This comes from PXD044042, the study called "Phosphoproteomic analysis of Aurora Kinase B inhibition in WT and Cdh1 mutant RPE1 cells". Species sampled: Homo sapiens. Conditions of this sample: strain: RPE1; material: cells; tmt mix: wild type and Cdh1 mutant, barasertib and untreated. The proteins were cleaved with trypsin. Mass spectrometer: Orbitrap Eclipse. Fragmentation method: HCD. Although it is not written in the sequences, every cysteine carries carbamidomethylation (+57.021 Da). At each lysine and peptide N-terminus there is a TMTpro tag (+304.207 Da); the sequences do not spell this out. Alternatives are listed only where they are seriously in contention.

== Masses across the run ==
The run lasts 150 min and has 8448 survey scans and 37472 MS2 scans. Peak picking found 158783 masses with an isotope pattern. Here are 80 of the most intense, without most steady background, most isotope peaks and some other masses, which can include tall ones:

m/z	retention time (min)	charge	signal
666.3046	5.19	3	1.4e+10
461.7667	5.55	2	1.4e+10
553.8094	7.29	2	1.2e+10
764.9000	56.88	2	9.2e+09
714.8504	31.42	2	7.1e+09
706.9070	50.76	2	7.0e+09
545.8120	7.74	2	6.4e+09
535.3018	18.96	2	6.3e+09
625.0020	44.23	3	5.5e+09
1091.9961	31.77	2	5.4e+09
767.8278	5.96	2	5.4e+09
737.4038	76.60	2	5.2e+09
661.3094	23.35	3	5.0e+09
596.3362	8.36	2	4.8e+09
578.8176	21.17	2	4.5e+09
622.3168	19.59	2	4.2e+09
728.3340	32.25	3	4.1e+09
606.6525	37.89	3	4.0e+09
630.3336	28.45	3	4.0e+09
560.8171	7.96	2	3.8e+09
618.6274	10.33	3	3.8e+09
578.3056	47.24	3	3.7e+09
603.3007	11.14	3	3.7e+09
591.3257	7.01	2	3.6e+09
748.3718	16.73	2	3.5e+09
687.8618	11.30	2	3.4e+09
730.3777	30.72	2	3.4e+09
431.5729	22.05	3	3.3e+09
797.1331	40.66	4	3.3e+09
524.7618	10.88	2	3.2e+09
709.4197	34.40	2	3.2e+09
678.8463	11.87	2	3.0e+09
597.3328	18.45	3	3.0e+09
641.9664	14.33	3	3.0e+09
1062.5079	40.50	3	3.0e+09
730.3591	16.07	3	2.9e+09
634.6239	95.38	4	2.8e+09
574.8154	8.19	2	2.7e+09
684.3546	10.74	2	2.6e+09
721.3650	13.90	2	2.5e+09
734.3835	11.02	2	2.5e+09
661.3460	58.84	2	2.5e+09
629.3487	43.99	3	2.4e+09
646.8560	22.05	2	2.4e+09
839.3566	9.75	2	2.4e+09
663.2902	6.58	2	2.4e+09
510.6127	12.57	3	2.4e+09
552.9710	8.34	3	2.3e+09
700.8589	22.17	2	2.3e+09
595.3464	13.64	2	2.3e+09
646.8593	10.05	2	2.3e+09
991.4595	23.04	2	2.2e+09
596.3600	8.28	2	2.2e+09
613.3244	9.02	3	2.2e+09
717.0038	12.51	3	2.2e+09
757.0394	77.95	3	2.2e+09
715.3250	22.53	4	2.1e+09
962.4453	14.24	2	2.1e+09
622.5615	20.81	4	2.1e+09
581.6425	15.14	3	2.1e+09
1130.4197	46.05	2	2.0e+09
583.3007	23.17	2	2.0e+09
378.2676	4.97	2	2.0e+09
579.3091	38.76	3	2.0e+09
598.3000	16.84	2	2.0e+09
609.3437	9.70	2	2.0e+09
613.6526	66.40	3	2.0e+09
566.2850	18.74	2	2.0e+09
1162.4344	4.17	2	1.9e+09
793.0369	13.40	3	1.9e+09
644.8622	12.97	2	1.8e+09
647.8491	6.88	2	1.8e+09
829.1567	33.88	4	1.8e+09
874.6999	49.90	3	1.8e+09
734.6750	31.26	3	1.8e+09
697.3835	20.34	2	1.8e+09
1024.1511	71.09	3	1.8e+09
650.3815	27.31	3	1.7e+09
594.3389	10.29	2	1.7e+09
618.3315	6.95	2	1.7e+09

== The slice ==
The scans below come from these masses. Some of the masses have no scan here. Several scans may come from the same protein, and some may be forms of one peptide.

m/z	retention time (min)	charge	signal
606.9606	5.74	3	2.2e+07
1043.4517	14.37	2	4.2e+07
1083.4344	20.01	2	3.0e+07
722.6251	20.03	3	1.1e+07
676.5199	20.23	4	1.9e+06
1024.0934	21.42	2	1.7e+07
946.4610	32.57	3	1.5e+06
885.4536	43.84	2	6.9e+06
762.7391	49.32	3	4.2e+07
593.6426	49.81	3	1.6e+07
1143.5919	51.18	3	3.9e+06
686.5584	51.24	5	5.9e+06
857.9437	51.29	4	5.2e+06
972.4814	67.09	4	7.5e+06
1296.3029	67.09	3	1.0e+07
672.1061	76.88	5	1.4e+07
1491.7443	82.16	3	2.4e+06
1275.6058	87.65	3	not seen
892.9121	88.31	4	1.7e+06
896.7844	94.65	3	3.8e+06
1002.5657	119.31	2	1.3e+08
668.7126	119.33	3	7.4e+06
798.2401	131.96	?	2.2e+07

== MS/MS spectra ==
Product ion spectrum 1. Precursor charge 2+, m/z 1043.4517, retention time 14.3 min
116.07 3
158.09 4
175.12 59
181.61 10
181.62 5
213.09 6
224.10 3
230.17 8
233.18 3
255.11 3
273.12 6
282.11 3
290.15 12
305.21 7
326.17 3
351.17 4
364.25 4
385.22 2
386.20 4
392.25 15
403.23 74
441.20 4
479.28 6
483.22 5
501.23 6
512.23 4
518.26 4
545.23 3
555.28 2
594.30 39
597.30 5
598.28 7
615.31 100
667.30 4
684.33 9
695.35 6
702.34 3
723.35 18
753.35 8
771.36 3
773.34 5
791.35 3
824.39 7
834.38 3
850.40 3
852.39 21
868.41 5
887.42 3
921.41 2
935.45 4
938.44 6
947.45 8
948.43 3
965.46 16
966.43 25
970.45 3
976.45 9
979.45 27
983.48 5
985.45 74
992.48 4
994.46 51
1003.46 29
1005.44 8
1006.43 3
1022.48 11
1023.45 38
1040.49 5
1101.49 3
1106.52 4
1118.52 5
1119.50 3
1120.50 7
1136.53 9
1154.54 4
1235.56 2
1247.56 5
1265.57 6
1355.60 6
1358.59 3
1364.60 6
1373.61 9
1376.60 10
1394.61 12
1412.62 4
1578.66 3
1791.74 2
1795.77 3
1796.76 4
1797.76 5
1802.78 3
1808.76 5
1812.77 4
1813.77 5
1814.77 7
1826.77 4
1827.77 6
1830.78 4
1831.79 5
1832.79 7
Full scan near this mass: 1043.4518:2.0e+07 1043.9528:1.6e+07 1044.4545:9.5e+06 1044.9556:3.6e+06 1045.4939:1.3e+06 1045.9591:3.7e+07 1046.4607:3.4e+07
Proposed peptide: SSDEENGPPSS[Phospho]PDLDR (0.75); else SSDEENGPPS[Phospho]SPDLDR (0.25)
The fragments leave the site open.
Source protein: Proline-rich AKT1 substrate 1 (AKT1S1, Q96B36)
Peaks accounted for (best match): y5 615.31, y3 403.23, y1 175.12, p-H3PO4++ 994.46, b3 594.30, b7 1023.45, b6 966.43, b5 852.39, b4 723.35, y9-H3PO4 965.46, b1 392.25, y13-H3PO4 1394.61, y2 290.15, y10-H3PO4 1022.48, b11-H3PO4 1373.61, y6-H3PO4 684.33, y11-H3PO4 1136.53, b7-H2O 1005.44, b8 1120.50, y5-NH3 598.28, a5 824.39, cleaved tag 305.21, internal-PD 213.09, y4-NH3 501.23, y2-NH3 273.12, b2 479.28, a4 695.35, y12-H3PO4 1265.57, a6 938.44, b14 iso1 1797.76, y5-H2O 597.30, y8-H3PO4 868.41, a1 364.25, b14 1796.76, y1-NH3 158.09, y3-NH3 386.20, internal-PDLD 441.20, y4 518.26, b6-H2O 948.43, internal-PDL 326.17, y7-H3PO4 771.36, b5-H2O 834.38, b7-NH3 1006.43, y3-H2O 385.22

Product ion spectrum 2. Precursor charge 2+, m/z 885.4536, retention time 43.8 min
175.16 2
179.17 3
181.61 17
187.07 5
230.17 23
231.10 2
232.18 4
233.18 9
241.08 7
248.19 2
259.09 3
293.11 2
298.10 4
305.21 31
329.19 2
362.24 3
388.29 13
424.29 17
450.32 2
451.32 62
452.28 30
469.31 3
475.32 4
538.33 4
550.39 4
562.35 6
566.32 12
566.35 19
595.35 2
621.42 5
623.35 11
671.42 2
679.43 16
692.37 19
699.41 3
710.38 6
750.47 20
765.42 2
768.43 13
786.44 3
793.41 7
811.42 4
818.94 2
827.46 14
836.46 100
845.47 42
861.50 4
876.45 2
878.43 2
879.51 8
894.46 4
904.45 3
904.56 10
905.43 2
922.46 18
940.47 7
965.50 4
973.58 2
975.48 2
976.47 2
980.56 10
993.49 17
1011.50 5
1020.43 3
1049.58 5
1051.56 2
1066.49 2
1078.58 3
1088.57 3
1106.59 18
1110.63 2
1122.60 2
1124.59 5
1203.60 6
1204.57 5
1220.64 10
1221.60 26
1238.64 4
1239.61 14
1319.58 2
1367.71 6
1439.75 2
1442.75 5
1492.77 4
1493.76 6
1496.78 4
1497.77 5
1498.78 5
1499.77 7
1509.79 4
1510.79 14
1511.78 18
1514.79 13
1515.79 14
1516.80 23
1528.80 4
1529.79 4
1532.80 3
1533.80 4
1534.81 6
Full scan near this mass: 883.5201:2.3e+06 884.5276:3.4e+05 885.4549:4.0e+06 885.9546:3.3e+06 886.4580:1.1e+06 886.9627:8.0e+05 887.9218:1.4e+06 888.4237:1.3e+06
Proposed peptide: FNGS[Phospho]TEALDK (0.80); else FNGST[Phospho]EALDK (0.20)
The fragments leave the site open.
Source protein: Neurabin-2 (PPP1R9B, Q96SB3)
Peaks accounted for (best match): p-H3PO4++ 836.46, y1 451.32, cleaved tag 305.21, b1 452.28, b9-H3PO4 1221.60, y4 750.47, y2 566.35, b4-H3PO4 692.37, b6-H3PO4 922.46, b8-H3PO4 1106.59, b7-H3PO4 993.49, a1 424.29, y3 679.43, b2 566.32, b3 623.35, y6 980.56, y9-H3PO4 1220.64, y5 879.51, b5-H3PO4 793.41, y7-H3PO4 1049.58, y5-H2O 861.50, a2 538.33, b6 1020.43, internal-TE 231.10, p-H2O++ 876.45, a3 595.35, b9 1319.58

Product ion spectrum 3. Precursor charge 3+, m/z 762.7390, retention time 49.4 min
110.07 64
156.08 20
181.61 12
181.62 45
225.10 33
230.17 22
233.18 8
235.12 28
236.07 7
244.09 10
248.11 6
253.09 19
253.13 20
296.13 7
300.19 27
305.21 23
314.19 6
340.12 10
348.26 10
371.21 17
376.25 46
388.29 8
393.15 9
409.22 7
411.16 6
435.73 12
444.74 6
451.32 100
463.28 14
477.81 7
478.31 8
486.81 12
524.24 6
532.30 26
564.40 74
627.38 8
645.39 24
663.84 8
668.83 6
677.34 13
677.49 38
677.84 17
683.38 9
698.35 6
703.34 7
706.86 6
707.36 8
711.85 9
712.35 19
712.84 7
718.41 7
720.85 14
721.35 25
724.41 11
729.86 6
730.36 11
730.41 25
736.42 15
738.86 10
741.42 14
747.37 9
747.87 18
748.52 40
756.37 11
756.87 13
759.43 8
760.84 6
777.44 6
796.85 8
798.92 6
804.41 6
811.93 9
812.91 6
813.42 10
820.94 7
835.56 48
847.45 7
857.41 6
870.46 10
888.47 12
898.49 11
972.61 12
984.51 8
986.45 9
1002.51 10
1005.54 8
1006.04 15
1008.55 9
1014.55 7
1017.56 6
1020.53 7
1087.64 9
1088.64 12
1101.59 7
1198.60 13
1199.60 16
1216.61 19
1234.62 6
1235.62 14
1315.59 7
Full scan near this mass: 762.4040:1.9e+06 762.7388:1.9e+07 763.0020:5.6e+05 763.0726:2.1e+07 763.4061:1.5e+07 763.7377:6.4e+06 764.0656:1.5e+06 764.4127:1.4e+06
Proposed peptide: ASS[Phospho]LNENVDHSALLK (0.98)
Source protein: Neurabin-2 (PPP1R9B, Q96SB3)
Peaks accounted for: y1 451.32, y2 564.40, imm. H 110.07, y5 835.56, b1 376.25, y4 748.52, y3 677.49, internal-HS 225.10, b3-H3PO4 532.30, b4-H3PO4 645.39, cleaved tag 305.21, b9-H3PO4 1216.61, internal-DH 253.09, b10-H3PO4++ iso1 677.84, b2 463.28, b11-H3PO4++ 720.85, b12-H3PO4++ iso1 756.87, b10-H3PO4++ 677.34, y7 iso1 1088.64, y6 972.61, y6++ 486.81, b6-H3PO4 888.47, b12-H3PO4++ 756.37, b7-H3PO4 1002.51, internal-DHS 340.12, b13-H3PO4++ iso1 813.42, internal-NE 244.09, a1 348.26, y7 1087.64, b6 986.45, y6-H2O++ iso1 478.31, b5-H3PO4 759.43, internal-HSAL 409.22, internal-HSA 296.13, b8-H3PO4 1101.59, y6-H2O++ 477.81, b11-H2O++ 760.84, b5 857.41, internal-DHSA 411.16, b13-H3PO4++ 812.91

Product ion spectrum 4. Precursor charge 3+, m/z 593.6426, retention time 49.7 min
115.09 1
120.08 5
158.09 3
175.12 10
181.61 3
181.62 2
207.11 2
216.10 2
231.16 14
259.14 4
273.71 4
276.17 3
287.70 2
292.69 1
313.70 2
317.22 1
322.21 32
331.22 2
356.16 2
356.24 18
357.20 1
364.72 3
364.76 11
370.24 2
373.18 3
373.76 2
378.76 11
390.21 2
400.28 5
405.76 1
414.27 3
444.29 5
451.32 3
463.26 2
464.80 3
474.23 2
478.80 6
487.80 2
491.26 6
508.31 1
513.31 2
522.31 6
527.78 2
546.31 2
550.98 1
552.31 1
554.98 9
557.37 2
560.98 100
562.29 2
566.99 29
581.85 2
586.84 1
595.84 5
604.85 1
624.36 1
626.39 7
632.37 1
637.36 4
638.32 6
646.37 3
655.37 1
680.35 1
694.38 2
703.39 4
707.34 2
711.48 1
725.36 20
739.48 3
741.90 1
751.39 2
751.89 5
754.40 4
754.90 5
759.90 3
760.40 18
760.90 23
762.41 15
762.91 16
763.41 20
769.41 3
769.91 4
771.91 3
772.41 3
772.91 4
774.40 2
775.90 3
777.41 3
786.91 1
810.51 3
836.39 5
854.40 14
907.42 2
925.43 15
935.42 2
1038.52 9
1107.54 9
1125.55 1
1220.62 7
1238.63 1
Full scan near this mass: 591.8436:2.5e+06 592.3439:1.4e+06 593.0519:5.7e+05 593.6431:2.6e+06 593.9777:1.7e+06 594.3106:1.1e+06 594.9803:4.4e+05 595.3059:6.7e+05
Proposed peptide: RLS[Phospho]LAESFTNTR (0.99)
Source protein: Trafficking kinesin-binding protein 1 (TRAK1, Q9UPV9)
Peaks accounted for: p-H3PO4+++ 560.98, b3-H3PO4++ 322.21, y6 725.36, y8 925.43, y7 854.40, b1++ 231.16, b4-H3PO4++ 378.76, y1 175.12, y10-H3PO4 1107.54, y9 1038.52, y11-H3PO4 1220.62, y4 491.26, y5 638.32, b6-H3PO4++ 478.80, b7-H3PO4++ 522.31, b8-H3PO4++ 595.84, imm. F 120.08, y7-H2O 836.39, b10-H3PO4++ 703.39, y2-NH3 259.14, b9-H3PO4++ 646.37, y1-NH3 158.09, y2 276.17, y3-NH3 373.18, b5-H3PO4++ 414.27, internal-TN 216.10, y3 390.21, b2++ 287.70, b7-H2O++ 562.29, b6++ 527.78, y8-H2O 907.42, b2-NH3 557.37, y4-NH3 474.23, b5++ 463.26, y6-H2O 707.34

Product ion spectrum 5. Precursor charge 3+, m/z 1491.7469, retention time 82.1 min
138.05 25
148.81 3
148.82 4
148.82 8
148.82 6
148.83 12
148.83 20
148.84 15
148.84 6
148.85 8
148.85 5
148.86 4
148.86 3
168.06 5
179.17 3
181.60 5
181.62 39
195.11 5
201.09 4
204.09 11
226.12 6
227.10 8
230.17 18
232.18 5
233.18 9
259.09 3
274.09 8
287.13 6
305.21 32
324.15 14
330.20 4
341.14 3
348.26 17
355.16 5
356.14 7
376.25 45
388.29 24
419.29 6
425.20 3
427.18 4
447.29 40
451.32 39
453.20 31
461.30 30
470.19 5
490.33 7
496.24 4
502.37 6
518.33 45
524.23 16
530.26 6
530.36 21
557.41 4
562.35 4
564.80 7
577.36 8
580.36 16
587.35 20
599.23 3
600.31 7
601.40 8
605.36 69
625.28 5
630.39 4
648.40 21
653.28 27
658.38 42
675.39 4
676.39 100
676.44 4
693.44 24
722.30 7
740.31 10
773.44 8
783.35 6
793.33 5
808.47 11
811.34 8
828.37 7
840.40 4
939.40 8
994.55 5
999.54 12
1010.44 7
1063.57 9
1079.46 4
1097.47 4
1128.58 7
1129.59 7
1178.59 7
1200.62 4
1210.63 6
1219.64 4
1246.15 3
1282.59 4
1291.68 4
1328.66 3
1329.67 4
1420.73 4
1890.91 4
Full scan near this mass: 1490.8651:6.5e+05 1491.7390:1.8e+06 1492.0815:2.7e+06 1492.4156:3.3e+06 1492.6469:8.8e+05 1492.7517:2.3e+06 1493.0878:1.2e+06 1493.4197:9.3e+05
Proposed peptide: AAASAPPEEAESAQASLAPKPQEDELDS[Phospho]WDLEK (0.95)
Source protein: C2 domain-containing protein 2 (C2CD2, Q9Y426)
Peaks accounted for: b5 676.39, b4 605.36, b3 518.33, b1 376.25, b5-H2O 658.38, b2 447.29, y1 451.32, cleaved tag 305.21, internal-PPEE 453.20, internal-PPEEAE 653.28, y3 693.44, internal-PK 530.36, a5 648.40, b4-H2O 587.35, a1 348.26, y2 580.36, internal-PPEEA 524.23, internal-PPE 324.15, b8 999.54, y4 808.47, y6-H3PO4 1063.57, a4 577.36, internal-PE 227.10, b6 773.44, internal-APK 601.40, b9 iso1 1129.59, a3 490.33, b9 1128.58, internal-PEE 356.14, y7-H3PO4 1178.59, internal-PQ 226.12, internal-PK-CO 502.37, a2 419.29, internal-SAQ 287.13, internal-PQED 470.19, internal-PP 195.11, internal-PQE 355.16, y5 994.55, internal-PEEA 427.18, y2-H2O 562.35, b11 iso1 1329.67, y8-H3PO4 1291.68, internal-EA 201.09, internal-PQEDE 599.23, internal-EE 259.09, b11 1328.66

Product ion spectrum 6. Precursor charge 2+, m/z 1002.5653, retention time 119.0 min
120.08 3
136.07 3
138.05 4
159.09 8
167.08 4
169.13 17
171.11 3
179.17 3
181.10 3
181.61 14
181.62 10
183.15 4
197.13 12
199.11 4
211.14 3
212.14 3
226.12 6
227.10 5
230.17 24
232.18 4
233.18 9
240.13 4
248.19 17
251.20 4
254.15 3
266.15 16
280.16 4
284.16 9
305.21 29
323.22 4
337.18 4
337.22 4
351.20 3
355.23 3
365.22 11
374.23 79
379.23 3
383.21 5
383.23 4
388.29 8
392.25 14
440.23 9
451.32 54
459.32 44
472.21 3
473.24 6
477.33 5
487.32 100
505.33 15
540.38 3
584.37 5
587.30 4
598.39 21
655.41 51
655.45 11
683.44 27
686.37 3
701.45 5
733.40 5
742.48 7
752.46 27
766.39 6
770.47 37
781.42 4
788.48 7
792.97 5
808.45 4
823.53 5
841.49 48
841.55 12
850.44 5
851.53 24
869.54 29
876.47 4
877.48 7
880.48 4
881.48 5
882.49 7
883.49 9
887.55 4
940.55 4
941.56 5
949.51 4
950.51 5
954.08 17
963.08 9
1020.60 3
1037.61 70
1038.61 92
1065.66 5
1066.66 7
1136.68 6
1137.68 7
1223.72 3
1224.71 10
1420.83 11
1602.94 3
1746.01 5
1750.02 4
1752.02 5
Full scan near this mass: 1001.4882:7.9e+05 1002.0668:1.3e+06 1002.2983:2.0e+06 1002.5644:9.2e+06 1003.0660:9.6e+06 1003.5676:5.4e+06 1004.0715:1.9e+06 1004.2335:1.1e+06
Proposed peptide: S[Phospho]LPVSVPVWGFK (0.98)
Source protein: Proline-rich AKT1 substrate 1 (AKT1S1, Q96B36)
Peaks accounted for: b2-H3PO4 487.32, y6 1037.61, y1 451.32, y3 655.41, y4 841.49, b5-H3PO4 770.47, b6-H3PO4 869.54, cleaved tag 305.21, b4-H3PO4 683.44, y2 598.39, internal-PVS-H2O 266.15, internal-PVWG 440.23, internal-PVS 284.16, imm. W 159.09, y7 iso1 1137.68, y7 1136.68, b8-H3PO4 1065.66, b3-H3PO4 584.37, b5-H2O 850.44, y5 iso1 941.56, internal-PVW 383.21, internal-PVWGF 587.30, y5 940.55, b6-H2O 949.51, internal-PVSV 383.23, b4 781.42, y8 1223.72, b1 472.21, imm. F 120.08

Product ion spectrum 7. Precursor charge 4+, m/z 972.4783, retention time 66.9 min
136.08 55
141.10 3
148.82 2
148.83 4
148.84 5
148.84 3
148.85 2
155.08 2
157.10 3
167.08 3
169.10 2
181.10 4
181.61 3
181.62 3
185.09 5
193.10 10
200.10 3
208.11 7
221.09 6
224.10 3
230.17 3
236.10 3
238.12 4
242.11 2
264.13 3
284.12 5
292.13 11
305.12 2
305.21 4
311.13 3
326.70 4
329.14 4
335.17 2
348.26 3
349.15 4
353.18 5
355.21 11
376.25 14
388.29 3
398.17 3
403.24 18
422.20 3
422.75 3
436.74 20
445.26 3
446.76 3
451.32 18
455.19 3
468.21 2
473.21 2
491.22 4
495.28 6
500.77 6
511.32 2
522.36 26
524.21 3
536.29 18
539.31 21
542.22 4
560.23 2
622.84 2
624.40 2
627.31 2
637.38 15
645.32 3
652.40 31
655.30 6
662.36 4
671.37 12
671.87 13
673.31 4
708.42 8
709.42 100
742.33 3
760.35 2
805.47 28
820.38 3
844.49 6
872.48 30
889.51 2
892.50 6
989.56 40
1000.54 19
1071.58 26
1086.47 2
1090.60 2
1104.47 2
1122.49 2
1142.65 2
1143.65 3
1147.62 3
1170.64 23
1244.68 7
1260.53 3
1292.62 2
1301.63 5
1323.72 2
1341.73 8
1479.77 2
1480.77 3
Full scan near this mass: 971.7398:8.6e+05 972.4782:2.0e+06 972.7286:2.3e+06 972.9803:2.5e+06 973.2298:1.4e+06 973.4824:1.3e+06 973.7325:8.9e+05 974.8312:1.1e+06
Proposed peptide: AYLGYQAVPSGSSGSLSTSSSSS[Phospho]PPGTPSPADAK (0.20); else AYLGYQAVPS[Phospho]GSSGSLSTSSSSSPPGTPSPADAK (0.10); else AYLGYQAVPSGS[Phospho]SGSLSTSSSSSPPGTPSPADAK (0.10); else AYLGYQAVPSGSSGS[Phospho]LSTSSSSSPPGTPSPADAK (0.10)
The fragments leave the site open.
Source protein: CCAAT/enhancer-binding protein beta (CEBPB, P17676), if the peptide is right
Peaks accounted for (best match): b4 709.42, imm. Y 136.08, y7 989.56, b3 652.40, b5 872.48, y5 805.47, y2 522.36, b7 1071.58, b8 1170.64, b2 539.31, b6 1000.54, y1 451.32, y5++ 403.24, y3 637.38, b1 376.25, y11++ iso1 671.87, y11++ 671.37, internal-YQ 292.13, internal-GY-CO 193.10, y4 708.42, y11 1341.73, y10 1244.68, a5 844.49, y6 892.50, internal-GY 221.09, y7++ 495.28, internal-PS 185.09, internal-PPGT 353.18, internal-PAD 284.12, internal-GYQ 349.15, y11-H2O++ 662.36, internal-PSGS 329.14, cleaved tag 305.21, internal-PS-CO 157.10, y9 1147.62, internal-YQ-CO 264.13, b12-H2O 1480.77, internal-PS-H2O 167.08, internal-QA 200.10, internal-PA-CO 141.10, a8 iso1 1143.65, y6++ 446.76, internal-PSG-H2O 224.10, a1 348.26, y8 1090.60, a3 624.40, a8 1142.65, internal-PG 155.08, internal-PSPAD 468.21, y11-H2O 1323.72, internal-PA 169.10, a2 511.32, internal-PSG 242.11, y10++ 622.84

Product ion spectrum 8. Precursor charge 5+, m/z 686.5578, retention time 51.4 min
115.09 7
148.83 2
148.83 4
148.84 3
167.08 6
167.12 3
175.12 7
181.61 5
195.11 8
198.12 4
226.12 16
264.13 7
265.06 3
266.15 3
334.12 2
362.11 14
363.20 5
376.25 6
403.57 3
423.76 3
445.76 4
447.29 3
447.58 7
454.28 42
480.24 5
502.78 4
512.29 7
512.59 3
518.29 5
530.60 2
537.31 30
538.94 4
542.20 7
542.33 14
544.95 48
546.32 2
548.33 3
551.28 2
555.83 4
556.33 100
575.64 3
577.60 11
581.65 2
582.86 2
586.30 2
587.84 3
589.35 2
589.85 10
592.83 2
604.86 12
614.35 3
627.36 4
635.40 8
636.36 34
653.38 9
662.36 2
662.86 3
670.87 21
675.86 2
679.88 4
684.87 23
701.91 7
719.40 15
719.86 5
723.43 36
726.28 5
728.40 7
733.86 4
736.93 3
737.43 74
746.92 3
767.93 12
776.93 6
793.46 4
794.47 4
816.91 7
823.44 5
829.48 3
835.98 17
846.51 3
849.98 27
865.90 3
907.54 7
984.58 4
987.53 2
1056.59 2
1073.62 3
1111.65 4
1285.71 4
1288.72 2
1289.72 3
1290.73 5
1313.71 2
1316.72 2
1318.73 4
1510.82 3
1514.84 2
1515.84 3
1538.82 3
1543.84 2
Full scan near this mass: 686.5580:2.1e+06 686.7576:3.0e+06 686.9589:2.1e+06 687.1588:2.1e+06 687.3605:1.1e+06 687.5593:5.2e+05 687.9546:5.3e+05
Proposed peptide: AATAARPPAPPPAPQPPS[Phospho]PTPS[Phospho]PPRPTLAR (0.95)
Source protein: Proline-rich AKT1 substrate 1 (AKT1S1, Q96B36)
Peaks accounted for: b9++ 556.33, b13++ 737.43, y8++ 454.28, y12-H3PO4++ 636.36, y10-H3PO4++ 537.31, b15++ 849.98, internal-PQ 226.12, internal-PPS[Phospho] 362.11, b10++ 604.86, y15+++ 577.60, b11++ 653.38, internal-PP 195.11, b12++ 701.91, y1 175.12, y15-H3PO4++ 816.91, y8 907.54, b1 376.25, internal-PPAP 363.20, y13-H3PO4++ 719.86, b9 1111.65, y8-NH3++ 445.76, internal-PQ-CO 198.12, y7-NH3 793.46, b6++ 423.76, y10-H3PO4 1073.62, internal-PPA 266.15, b6-NH3 829.48, y15++ 865.90, b3 548.33, internal-PP-CO 167.12, internal-PS[Phospho] 265.06, b11-NH3 iso1 1289.72, b2 447.29, y11-H3PO4++ 587.84, b6 846.51, y10++ 586.30, b11-NH3 1288.72

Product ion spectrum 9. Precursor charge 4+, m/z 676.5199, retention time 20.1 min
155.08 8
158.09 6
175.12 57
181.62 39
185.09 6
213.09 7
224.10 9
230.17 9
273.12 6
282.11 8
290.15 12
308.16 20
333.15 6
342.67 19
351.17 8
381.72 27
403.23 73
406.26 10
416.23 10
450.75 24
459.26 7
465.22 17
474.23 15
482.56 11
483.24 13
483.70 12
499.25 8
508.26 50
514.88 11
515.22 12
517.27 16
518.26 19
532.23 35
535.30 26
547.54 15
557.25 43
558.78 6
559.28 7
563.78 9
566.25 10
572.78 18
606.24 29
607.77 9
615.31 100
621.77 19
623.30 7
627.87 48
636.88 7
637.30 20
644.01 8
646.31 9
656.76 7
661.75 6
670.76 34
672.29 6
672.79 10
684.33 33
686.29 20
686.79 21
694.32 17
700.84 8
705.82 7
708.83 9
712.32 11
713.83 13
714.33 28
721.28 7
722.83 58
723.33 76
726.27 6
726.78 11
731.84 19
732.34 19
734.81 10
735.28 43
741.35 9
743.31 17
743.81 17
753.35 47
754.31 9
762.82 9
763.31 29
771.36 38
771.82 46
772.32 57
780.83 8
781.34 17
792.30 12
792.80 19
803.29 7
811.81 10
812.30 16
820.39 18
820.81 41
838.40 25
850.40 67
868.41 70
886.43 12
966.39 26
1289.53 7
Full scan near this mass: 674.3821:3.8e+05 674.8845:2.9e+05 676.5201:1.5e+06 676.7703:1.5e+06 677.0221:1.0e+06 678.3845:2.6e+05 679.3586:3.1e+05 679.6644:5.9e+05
Proposed peptide: TEARS[Phospho]S[Phospho]DEENGPPSS[Phospho]PDLDR (0.99)
Source protein: Proline-rich AKT1 substrate 1 (AKT1S1, Q96B36)
Peaks accounted for: y5 615.31, y3 403.23, y8-H3PO4 868.41, y1 175.12, b11-H3PO4++ iso1 772.32, b11-H3PO4++ 771.82, b9++ 735.28, b7-H3PO4++ 557.25, b11++ 820.81, y7-H3PO4 771.36, y9++ 532.23, b8++ 670.76, y6-H3PO4 684.33, b7++ 606.24, b4++ 381.72, y8 966.39, b2 535.30, b9-H3PO4++ iso1 686.79, b9-H3PO4++ 686.29, y5++ 308.16, y4 518.26, b10++ iso1 792.80, b8-H3PO4++ 621.77, y6-H3PO4++ 342.67, b10-H3PO4++ iso1 743.81, b5++ 465.22, b10-H3PO4++ 743.31, b11-NH3++ 812.30, y9-H3PO4++ 483.24, y2 290.15, y8++ 483.70, b10++ 792.30, b9-H2O++ iso1 726.78, b11-H2O++ 811.81, b5-H3PO4++ 416.23, b1 406.26, internal-GP 155.08, internal-PD 213.09, y1-NH3 158.09, internal-PS 185.09, b9-H2O++ 726.27, b8-H2O++ 661.75, y2-NH3 273.12

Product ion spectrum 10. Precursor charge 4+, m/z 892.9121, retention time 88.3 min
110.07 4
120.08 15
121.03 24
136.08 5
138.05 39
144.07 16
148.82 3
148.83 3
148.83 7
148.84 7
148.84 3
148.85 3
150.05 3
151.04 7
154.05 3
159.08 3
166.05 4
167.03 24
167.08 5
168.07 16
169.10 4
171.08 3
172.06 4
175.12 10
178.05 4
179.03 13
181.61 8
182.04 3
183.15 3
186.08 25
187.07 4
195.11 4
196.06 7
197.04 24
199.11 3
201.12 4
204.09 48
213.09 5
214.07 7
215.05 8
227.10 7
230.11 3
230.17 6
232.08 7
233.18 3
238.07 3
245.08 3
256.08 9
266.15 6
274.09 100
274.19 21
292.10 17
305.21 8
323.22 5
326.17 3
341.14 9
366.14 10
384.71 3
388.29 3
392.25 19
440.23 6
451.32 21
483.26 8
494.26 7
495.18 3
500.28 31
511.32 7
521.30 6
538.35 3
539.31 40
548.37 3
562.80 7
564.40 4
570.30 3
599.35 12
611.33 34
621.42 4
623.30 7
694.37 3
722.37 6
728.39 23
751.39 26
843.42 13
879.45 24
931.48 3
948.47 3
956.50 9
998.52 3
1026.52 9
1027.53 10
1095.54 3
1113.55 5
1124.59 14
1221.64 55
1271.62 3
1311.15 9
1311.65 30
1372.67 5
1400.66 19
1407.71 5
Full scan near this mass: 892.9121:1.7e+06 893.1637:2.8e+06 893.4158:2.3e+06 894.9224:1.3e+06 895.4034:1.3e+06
Proposed peptide: SFPDQFSTGEPPALDEVPEVR + O-linked sugar of composition HexNAc1Hex1NeuAc2 (+947.323 Da) (site open) (0.90)
Source protein: Carboxypeptidase D (CPD, O75976)
Peaks accounted for: ox NeuAc-H2O 274.09, y11 1221.64, ox HexNAc 204.09, b2 539.31, ox HexNAc fragment 138.05, y11++ 611.33, y4 500.28, b4 751.39, ox HexNAc-H2O 186.08, b5 879.45, y6 728.39, y2 274.19, b10 1400.66, b1 392.25, ox NeuAc 292.10, ox HexNAc fragment 144.07, ox HexNAc-2H2O 168.07, imm. F 120.08, y10 1124.59, y7 843.42, y5 599.35, y1 175.12, y9 1027.53, ox HexHexNAc 366.14, Y0++ 1311.15, y8 956.50, internal-PDQ 341.14, b6 1026.52, cleaved tag 305.21, y4-NH3 483.26, a2 511.32, internal-EP 227.10, y10++ 562.80, internal-PPALDE 623.30, internal-PPALD 494.26, internal-PPA 266.15, b2-H2O 521.30, b7 1113.55, y13 1407.71, internal-PD 213.09, a10 1372.67, internal-PA 169.10, internal-PP 195.11, internal-GE 187.07, b7-H2O 1095.54, a6 998.52, internal-DE 245.08, internal-EVP 326.17, b9 1271.62, internal-EP-CO 199.11, internal-TG 159.08

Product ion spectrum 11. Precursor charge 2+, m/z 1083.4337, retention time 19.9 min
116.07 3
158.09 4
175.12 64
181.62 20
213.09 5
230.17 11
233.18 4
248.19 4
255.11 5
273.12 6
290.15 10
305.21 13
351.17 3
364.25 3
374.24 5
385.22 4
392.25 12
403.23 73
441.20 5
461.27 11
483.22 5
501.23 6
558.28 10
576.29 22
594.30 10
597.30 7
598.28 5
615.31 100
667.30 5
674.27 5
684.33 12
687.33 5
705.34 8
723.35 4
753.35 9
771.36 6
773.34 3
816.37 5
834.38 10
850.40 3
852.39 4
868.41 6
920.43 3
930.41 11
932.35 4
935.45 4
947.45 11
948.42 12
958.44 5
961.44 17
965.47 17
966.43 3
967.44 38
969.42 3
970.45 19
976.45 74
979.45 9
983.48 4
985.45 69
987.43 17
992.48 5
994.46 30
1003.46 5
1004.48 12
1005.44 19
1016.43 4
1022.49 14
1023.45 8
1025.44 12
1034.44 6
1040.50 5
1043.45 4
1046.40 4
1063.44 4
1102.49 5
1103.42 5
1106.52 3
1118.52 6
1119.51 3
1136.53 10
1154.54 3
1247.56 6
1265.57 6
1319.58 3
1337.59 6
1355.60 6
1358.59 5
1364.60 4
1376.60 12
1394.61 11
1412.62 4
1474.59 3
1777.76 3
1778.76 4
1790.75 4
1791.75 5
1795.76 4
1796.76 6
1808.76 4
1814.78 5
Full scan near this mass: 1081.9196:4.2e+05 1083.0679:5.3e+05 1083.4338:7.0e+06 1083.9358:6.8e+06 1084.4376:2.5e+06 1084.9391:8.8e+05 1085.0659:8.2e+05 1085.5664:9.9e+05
Against scan 9, the neutral mass is about 537.20 Da lighter. Recurring here: scan 9's y1, y2, y3 and y5.
Proposed peptide: SS[Phospho]DEENGPPSS[Phospho]PDLDR (0.90); else S[Phospho]SDEENGPPSS[Phospho]PDLDR (0.05)
The fragments leave the site open.
Source protein: Proline-rich AKT1 substrate 1 (AKT1S1, Q96B36)
Peaks accounted for (best match): y5 615.31, y3 403.23, y1 175.12, b3-H3PO4 576.29, b7-H3PO4 1005.44, y9-H3PO4 965.47, y10-H3PO4 1022.49, cleaved tag 305.21, b6-H3PO4 948.42, b1 392.25, y6-H3PO4 684.33, y13-H3PO4 1394.61, b2-H3PO4 461.27, y2 290.15, b5-H3PO4 834.38, y11-H3PO4 1136.53, b4-H3PO4 705.34, y5-H2O 597.30, y4-NH3 501.23, y12-H3PO4 1265.57, y2-NH3 273.12, p-H3PO4++ 1034.44, y8-H3PO4 868.41, y7-H3PO4 771.36, b3 674.27, internal-PDLD 441.20, b8-H3PO4 1102.49, internal-PD 213.09, y5-NH3 598.28, b7 1103.42, y1-NH3 158.09, y3-H2O 385.22, b5 932.35, b6 1046.40, y9 1063.44, a1 364.25, y13-H2O 1474.59

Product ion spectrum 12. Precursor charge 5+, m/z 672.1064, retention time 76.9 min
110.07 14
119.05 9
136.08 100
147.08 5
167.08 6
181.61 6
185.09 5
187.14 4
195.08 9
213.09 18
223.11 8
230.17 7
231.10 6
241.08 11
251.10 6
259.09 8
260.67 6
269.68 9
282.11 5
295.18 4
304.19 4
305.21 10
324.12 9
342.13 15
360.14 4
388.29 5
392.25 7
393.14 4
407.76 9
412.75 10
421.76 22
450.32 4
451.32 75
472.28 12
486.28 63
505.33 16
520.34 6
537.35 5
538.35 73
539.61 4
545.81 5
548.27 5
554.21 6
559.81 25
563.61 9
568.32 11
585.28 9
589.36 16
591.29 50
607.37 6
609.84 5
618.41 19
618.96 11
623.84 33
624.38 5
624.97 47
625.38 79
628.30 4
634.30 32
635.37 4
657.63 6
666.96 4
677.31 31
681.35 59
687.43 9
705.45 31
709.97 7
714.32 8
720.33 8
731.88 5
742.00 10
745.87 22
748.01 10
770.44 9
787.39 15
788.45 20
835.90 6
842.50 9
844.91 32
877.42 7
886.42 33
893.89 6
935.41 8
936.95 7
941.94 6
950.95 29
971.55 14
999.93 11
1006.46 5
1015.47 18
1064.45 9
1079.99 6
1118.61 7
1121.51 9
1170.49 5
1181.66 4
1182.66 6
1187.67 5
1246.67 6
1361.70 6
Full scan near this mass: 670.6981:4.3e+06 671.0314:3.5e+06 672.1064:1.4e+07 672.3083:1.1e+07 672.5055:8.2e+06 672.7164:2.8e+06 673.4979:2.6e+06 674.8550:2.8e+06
Proposed peptide: SLLSHEFQDET[Phospho]DT[Phospho]EEETLYSSK (0.98)
Source protein: Carboxypeptidase D (CPD, O75976)
Peaks accounted for: imm. Y 136.08, y3 625.38, y1 451.32, y2 538.35, b6++ 486.28, b9++ 681.35, b8++ 623.84, b12-H3PO4++ 844.91, b4 705.45, b7++ 559.81, b5++ 421.76, b10++ 745.87, y4 788.45, b3 618.41, internal-ET-H2O 213.09, b2 505.33, internal-EET-H2O 342.13, b11-H3PO4++ 787.39, imm. H 110.07, b6 971.55, internal-EE-H2O 241.08, b14-H3PO4++ 999.93, cleaved tag 305.21, b5-H2O++ 412.75, b15-H3PO4++ 1064.45, b4-H2O 687.43, y2++ 269.68, b5 842.50, y4-H2O 770.44, internal-YS-CO 223.11, b13-H3PO4++ 935.41, internal-EE 259.09, b7 1118.61, b1 392.25, y3-H2O 607.37, b12++ 893.89, internal-YS 251.10, y2-H2O++ 260.67, b9 1361.70, b8 1246.67, internal-ET 231.10, y2-H2O 520.34, internal-EET 360.14, y3-H2O++ 304.19

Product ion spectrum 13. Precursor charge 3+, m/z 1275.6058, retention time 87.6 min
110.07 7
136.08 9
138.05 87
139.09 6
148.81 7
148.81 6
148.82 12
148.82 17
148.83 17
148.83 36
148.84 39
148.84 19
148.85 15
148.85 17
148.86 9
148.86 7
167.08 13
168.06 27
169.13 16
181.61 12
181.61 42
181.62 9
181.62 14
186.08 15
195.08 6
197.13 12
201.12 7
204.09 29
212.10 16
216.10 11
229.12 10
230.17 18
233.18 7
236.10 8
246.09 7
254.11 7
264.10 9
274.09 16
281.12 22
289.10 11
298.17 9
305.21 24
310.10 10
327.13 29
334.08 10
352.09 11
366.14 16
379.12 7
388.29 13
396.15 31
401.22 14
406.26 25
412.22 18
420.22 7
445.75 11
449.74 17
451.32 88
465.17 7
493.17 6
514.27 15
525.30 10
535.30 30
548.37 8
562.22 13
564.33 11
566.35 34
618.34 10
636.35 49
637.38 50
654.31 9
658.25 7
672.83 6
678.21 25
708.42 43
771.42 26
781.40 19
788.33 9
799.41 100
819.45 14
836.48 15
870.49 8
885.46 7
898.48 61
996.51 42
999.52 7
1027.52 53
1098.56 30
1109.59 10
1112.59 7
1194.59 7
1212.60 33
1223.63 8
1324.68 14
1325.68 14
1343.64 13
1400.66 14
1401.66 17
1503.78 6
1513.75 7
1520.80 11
Proposed peptide: TETYVEANMGLNPSS[Phospho]PNDPVTNICQAADK (0.80); else TETYVEANMGLNPS[Phospho]SPNDPVTNICQAADK (0.20)
The fragments leave the site open.
Source protein: Retinoic acid receptor RXR-alpha (RXRA, P19793)
Peaks accounted for (best match): b4 799.41, y1 451.32, b5 898.48, b6 1027.52, y3 637.38, b3 636.35, y4 708.42, y6 996.51, y2 566.35, b8 1212.60, b2 535.30, b7 1098.56, internal-PND 327.13, a4 771.42, internal-PSS[Phospho]PND 678.21, b1 406.26, cleaved tag 305.21, b4-H2O 781.40, internal-LNPS 412.22, b10 iso1 1401.66, internal-NP 212.10, internal-PV-CO 169.13, y5 836.48, y5-NH3 819.45, y9 iso1 1325.68, b10 1400.66, y9 1324.68, b9 1343.64, internal-PV 197.13, internal-CQ 289.10, y11 1520.80, internal-TN 216.10, internal-PSS[Phospho] 352.09, internal-PVTNI 525.30, internal-VE 229.12, b3-H2O 618.34, y7 1109.59, internal-PSS[Phospho]-H2O 334.08, imm. Y 136.08, internal-PVT 298.17, a5 870.49, y8 1223.63, a6 999.52, internal-NM 246.09, b8-H2O 1194.59, b11 1513.75, internal-VT 201.12, y11-NH3 1503.78

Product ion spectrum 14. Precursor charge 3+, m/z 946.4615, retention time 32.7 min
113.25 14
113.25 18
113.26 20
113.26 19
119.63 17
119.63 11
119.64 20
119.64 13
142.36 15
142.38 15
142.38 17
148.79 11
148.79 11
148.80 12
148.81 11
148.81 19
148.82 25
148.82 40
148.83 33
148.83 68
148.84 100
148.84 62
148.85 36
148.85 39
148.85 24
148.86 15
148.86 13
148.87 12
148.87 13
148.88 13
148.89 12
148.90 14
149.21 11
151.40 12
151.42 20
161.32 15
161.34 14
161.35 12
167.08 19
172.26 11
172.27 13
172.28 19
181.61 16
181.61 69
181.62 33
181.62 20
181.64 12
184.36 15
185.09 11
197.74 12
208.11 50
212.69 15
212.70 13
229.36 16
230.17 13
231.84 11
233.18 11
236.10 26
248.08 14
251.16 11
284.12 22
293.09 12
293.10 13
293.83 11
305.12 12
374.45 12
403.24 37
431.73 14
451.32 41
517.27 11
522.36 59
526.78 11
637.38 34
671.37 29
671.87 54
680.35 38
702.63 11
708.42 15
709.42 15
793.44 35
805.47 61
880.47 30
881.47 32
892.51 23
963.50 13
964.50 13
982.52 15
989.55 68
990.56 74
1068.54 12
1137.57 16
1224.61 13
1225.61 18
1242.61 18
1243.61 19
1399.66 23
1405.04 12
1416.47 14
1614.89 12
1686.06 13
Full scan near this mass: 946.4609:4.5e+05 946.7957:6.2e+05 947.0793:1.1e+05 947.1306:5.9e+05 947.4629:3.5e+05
Proposed peptide: GSSGSLSTSSSSS[Phospho]PPGTPSPADAK (0.70); else GSSGSLSTSSSSSPPGT[Phospho]PSPADAK (0.10); else GSSGSLSTSSSS[Phospho]SPPGTPSPADAK (0.10)
The fragments leave the site open.
Source protein: CCAAT/enhancer-binding protein beta (CEBPB, P17676)
Peaks accounted for (best match): y7 iso1 990.56, y7 989.55, y5 805.47, y2 522.36, y1 451.32, b5 680.35, y5++ 403.24, b6 793.44, y3 637.38, b7 iso1 881.47, b7 880.47, y11++ 671.37, y6 892.51, internal-PAD 284.12, b11 iso1 1243.61, b11 1242.61, b11-H2O iso1 1225.61, b10-H2O 1137.57, y4 708.42, b11-H2O 1224.61, b8-H2O iso1 964.50, b8-H2O 963.50, b9 1068.54

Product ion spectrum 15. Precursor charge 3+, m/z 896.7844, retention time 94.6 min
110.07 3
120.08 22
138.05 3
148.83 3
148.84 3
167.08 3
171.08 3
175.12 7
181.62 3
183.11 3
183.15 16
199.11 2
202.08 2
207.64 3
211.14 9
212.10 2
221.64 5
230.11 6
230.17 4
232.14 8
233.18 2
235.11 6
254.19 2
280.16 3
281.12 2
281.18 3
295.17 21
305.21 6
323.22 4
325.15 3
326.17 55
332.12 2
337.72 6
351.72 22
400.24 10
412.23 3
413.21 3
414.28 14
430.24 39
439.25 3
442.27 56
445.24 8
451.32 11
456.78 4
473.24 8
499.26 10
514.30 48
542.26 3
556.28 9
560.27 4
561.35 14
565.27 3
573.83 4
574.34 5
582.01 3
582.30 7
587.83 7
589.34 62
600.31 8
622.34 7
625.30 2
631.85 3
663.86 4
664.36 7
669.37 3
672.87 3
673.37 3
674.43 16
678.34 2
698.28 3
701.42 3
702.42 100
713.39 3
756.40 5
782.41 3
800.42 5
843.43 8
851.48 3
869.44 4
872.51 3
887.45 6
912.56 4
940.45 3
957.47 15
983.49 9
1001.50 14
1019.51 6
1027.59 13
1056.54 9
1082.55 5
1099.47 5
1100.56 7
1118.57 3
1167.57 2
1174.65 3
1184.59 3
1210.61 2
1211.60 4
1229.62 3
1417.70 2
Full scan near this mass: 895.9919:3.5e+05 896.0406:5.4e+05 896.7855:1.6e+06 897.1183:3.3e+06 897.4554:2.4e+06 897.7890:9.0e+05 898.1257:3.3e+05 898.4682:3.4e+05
Proposed peptide: HFLPLDFSTQVNSSLTS[Phospho]PTGR (0.98)
Source protein: Retinoic acid receptor RXR-alpha (RXRA, P19793)
Peaks accounted for: b3 702.42, b2 589.34, b1 442.27, internal-PLD 326.17, b6++ 514.30, y4 430.24, imm. F 120.08, b3++ 351.72, b2++ 295.17, internal-LP-CO 183.15, a3 674.43, a2 561.35, y10-H3PO4 1001.50, a1 414.28, b6 1027.59, y5-H3PO4 499.26, b4++ 400.24, internal-LP 211.14, y2 232.14, y6-H3PO4 600.31, internal-PLDF 473.24, b8-H2O++ 622.34, b7++ 587.83, y11-H3PO4 1100.56, y1 175.12, internal-TQ 230.11, y9-H3PO4 887.45, cleaved tag 305.21, internal-FS 235.11, y8-H3PO4 800.42, b1++ 221.64, y10 1099.47, b5++ 456.78, internal-PLDFS 560.27, b5 912.56, b7 1174.65, b9-H2O++ iso1 673.37, y7-H3PO4 713.39, y4-NH3 413.21, b9-H2O++ 672.87, y6 698.28, imm. H 110.07, y4-H2O 412.23, internal-LPLD 439.25, internal-PT 199.11, internal-TQ-H2O 212.10, internal-NS 202.08

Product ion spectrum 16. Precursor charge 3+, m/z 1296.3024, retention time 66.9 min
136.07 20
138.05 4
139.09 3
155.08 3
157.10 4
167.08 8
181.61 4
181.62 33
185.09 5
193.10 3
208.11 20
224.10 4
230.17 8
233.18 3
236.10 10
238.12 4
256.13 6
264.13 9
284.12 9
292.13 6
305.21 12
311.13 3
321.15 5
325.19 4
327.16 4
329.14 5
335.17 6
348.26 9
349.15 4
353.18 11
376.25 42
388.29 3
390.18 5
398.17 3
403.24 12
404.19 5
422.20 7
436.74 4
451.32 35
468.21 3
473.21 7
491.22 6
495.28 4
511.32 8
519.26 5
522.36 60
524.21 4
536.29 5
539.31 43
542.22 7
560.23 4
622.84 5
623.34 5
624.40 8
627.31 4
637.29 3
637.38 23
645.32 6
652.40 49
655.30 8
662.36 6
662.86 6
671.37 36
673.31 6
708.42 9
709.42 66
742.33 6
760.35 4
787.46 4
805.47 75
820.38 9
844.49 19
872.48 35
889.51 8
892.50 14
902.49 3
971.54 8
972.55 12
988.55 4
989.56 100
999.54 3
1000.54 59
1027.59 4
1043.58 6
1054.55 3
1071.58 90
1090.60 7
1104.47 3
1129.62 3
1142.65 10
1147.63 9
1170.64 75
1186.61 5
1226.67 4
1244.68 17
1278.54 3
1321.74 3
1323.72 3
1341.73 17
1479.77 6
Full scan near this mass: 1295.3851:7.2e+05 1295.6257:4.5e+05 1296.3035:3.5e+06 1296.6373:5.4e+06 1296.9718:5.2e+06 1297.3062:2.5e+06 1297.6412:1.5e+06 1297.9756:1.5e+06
Proposed peptide: AYLGYQAVPSGSSGSLSTSSSSS[Phospho]PPGTPSPADAK (0.20); else AYLGYQAVPS[Phospho]GSSGSLSTSSSSSPPGTPSPADAK (0.10); else AYLGYQAVPSGS[Phospho]SGSLSTSSSSSPPGTPSPADAK (0.10); else AYLGYQAVPSGSS[Phospho]GSLSTSSSSSPPGTPSPADAK (0.10)
The fragments leave the site open.
Source protein: CCAAT/enhancer-binding protein beta (CEBPB, P17676), if the peptide is right
Peaks accounted for (best match): y7 989.56, b7 1071.58, b8 1170.64, y5 805.47, b4 709.42, y2 522.36, b6 1000.54, b3 652.40, b2 539.31, b1 376.25, y11++ 671.37, b5 872.48, y1 451.32, y3 637.38, imm. Y 136.07, a5 844.49, y10 1244.68, y11 1341.73, y6 892.50, a6 972.55, cleaved tag 305.21, y5++ 403.24, internal-PPGT 353.18, a8 1142.65, y4 708.42, y9 1147.63, a1 348.26, internal-YQ-CO 264.13, internal-PAD 284.12, a3 624.40, y7-H2O 971.54, a2 511.32, internal-PS-H2O 167.08, y8 1090.60, y11-H2O++ iso1 662.86, internal-YQ 292.13, y11-H2O++ 662.36, a7 1043.58, internal-PGT 256.13, internal-PSGS 329.14, y10++ iso1 623.34, internal-PS 185.09, y10++ 622.84, internal-PGT-H2O 238.12, internal-GYQ 349.15, internal-PS-CO 157.10, y10-H2O 1226.67, y5-H2O 787.46, y7++ 495.28, internal-PG 155.08, b7-NH3 1054.55, y9-H2O 1129.62, internal-PSPAD 468.21, y11-H2O 1323.72

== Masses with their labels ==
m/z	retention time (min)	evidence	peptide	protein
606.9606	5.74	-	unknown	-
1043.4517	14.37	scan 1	SSDEENGPPSS[Phospho]PDLDR (site uncertain)	AKT1S1
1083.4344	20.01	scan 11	SS[Phospho]DEENGPPSS[Phospho]PDLDR (site uncertain)	AKT1S1
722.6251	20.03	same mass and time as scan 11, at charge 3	SS[Phospho]DEENGPPSS[Phospho]PDLDR (site uncertain)	AKT1S1
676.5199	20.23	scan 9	TEARS[Phospho]S[Phospho]DEENGPPSS[Phospho]PDLDR	AKT1S1
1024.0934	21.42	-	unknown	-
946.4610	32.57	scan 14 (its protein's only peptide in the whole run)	GSSGSLSTSSSSS[Phospho]PPGTPSPADAK (site uncertain)	CEBPB (rests on one peptide)
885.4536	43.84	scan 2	FNGS[Phospho]TEALDK (site uncertain)	PPP1R9B
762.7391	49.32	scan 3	ASS[Phospho]LNENVDHSALLK	PPP1R9B
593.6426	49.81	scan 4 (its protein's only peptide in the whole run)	RLS[Phospho]LAESFTNTR	TRAK1 (rests on one peptide)
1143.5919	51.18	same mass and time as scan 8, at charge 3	AATAARPPAPPPAPQPPS[Phospho]PTPS[Phospho]PPRPTLAR	AKT1S1
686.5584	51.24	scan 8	AATAARPPAPPPAPQPPS[Phospho]PTPS[Phospho]PPRPTLAR	AKT1S1
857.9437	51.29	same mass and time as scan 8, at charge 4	AATAARPPAPPPAPQPPS[Phospho]PTPS[Phospho]PPRPTLAR	AKT1S1
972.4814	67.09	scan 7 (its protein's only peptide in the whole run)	AYLGYQAVPSGSSGSLSTSSSSS[Phospho]PPGTPSPADAK (only a guess)	CEBPB, if the peptide is right (rests on one peptide)
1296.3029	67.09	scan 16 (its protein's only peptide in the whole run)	AYLGYQAVPSGSSGSLSTSSSSS[Phospho]PPGTPSPADAK (only a guess)	CEBPB, if the peptide is right (rests on one peptide)
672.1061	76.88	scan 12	SLLSHEFQDET[Phospho]DT[Phospho]EEETLYSSK	CPD
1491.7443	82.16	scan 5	AAASAPPEEAESAQASLAPKPQEDELDS[Phospho]WDLEK	C2CD2
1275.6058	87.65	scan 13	TETYVEANMGLNPSS[Phospho]PNDPVTNICQAADK (site uncertain)	RXRA
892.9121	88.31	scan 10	SFPDQFSTGEPPALDEVPEVR + O-linked sugar of composition HexNAc1Hex1NeuAc2 (+947.323 Da) (site open)	CPD
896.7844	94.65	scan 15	HFLPLDFSTQVNSSLTS[Phospho]PTGR	RXRA
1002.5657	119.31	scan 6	S[Phospho]LPVSVPVWGFK	AKT1S1
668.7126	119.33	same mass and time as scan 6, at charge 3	S[Phospho]LPVSVPVWGFK	AKT1S1
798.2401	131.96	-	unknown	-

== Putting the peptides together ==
- Scans 1, 6, 8, 9 and 11: 4 peptides of Proline-rich AKT1 substrate 1 (AKT1S1, Q96B36). These scans cover residues 71-100, 183-194 and 198-217 of its 256 residues.
- Scans 2 and 3: 2 peptides of Neurabin-2 (PPP1R9B, Q96SB3). These scans cover residues 98-112 and 189-198 of its 817 residues.
- Scans 10 and 12: 2 peptides of Carboxypeptidase D (CPD, O75976). These scans cover residues 219-239 and 1358-1379 of its 1380 residues.
- Scans 13 and 15: 2 peptides of Retinoic acid receptor RXR-alpha (RXRA, P19793). These scans cover residues 5-25 and 246-274 of its 462 residues.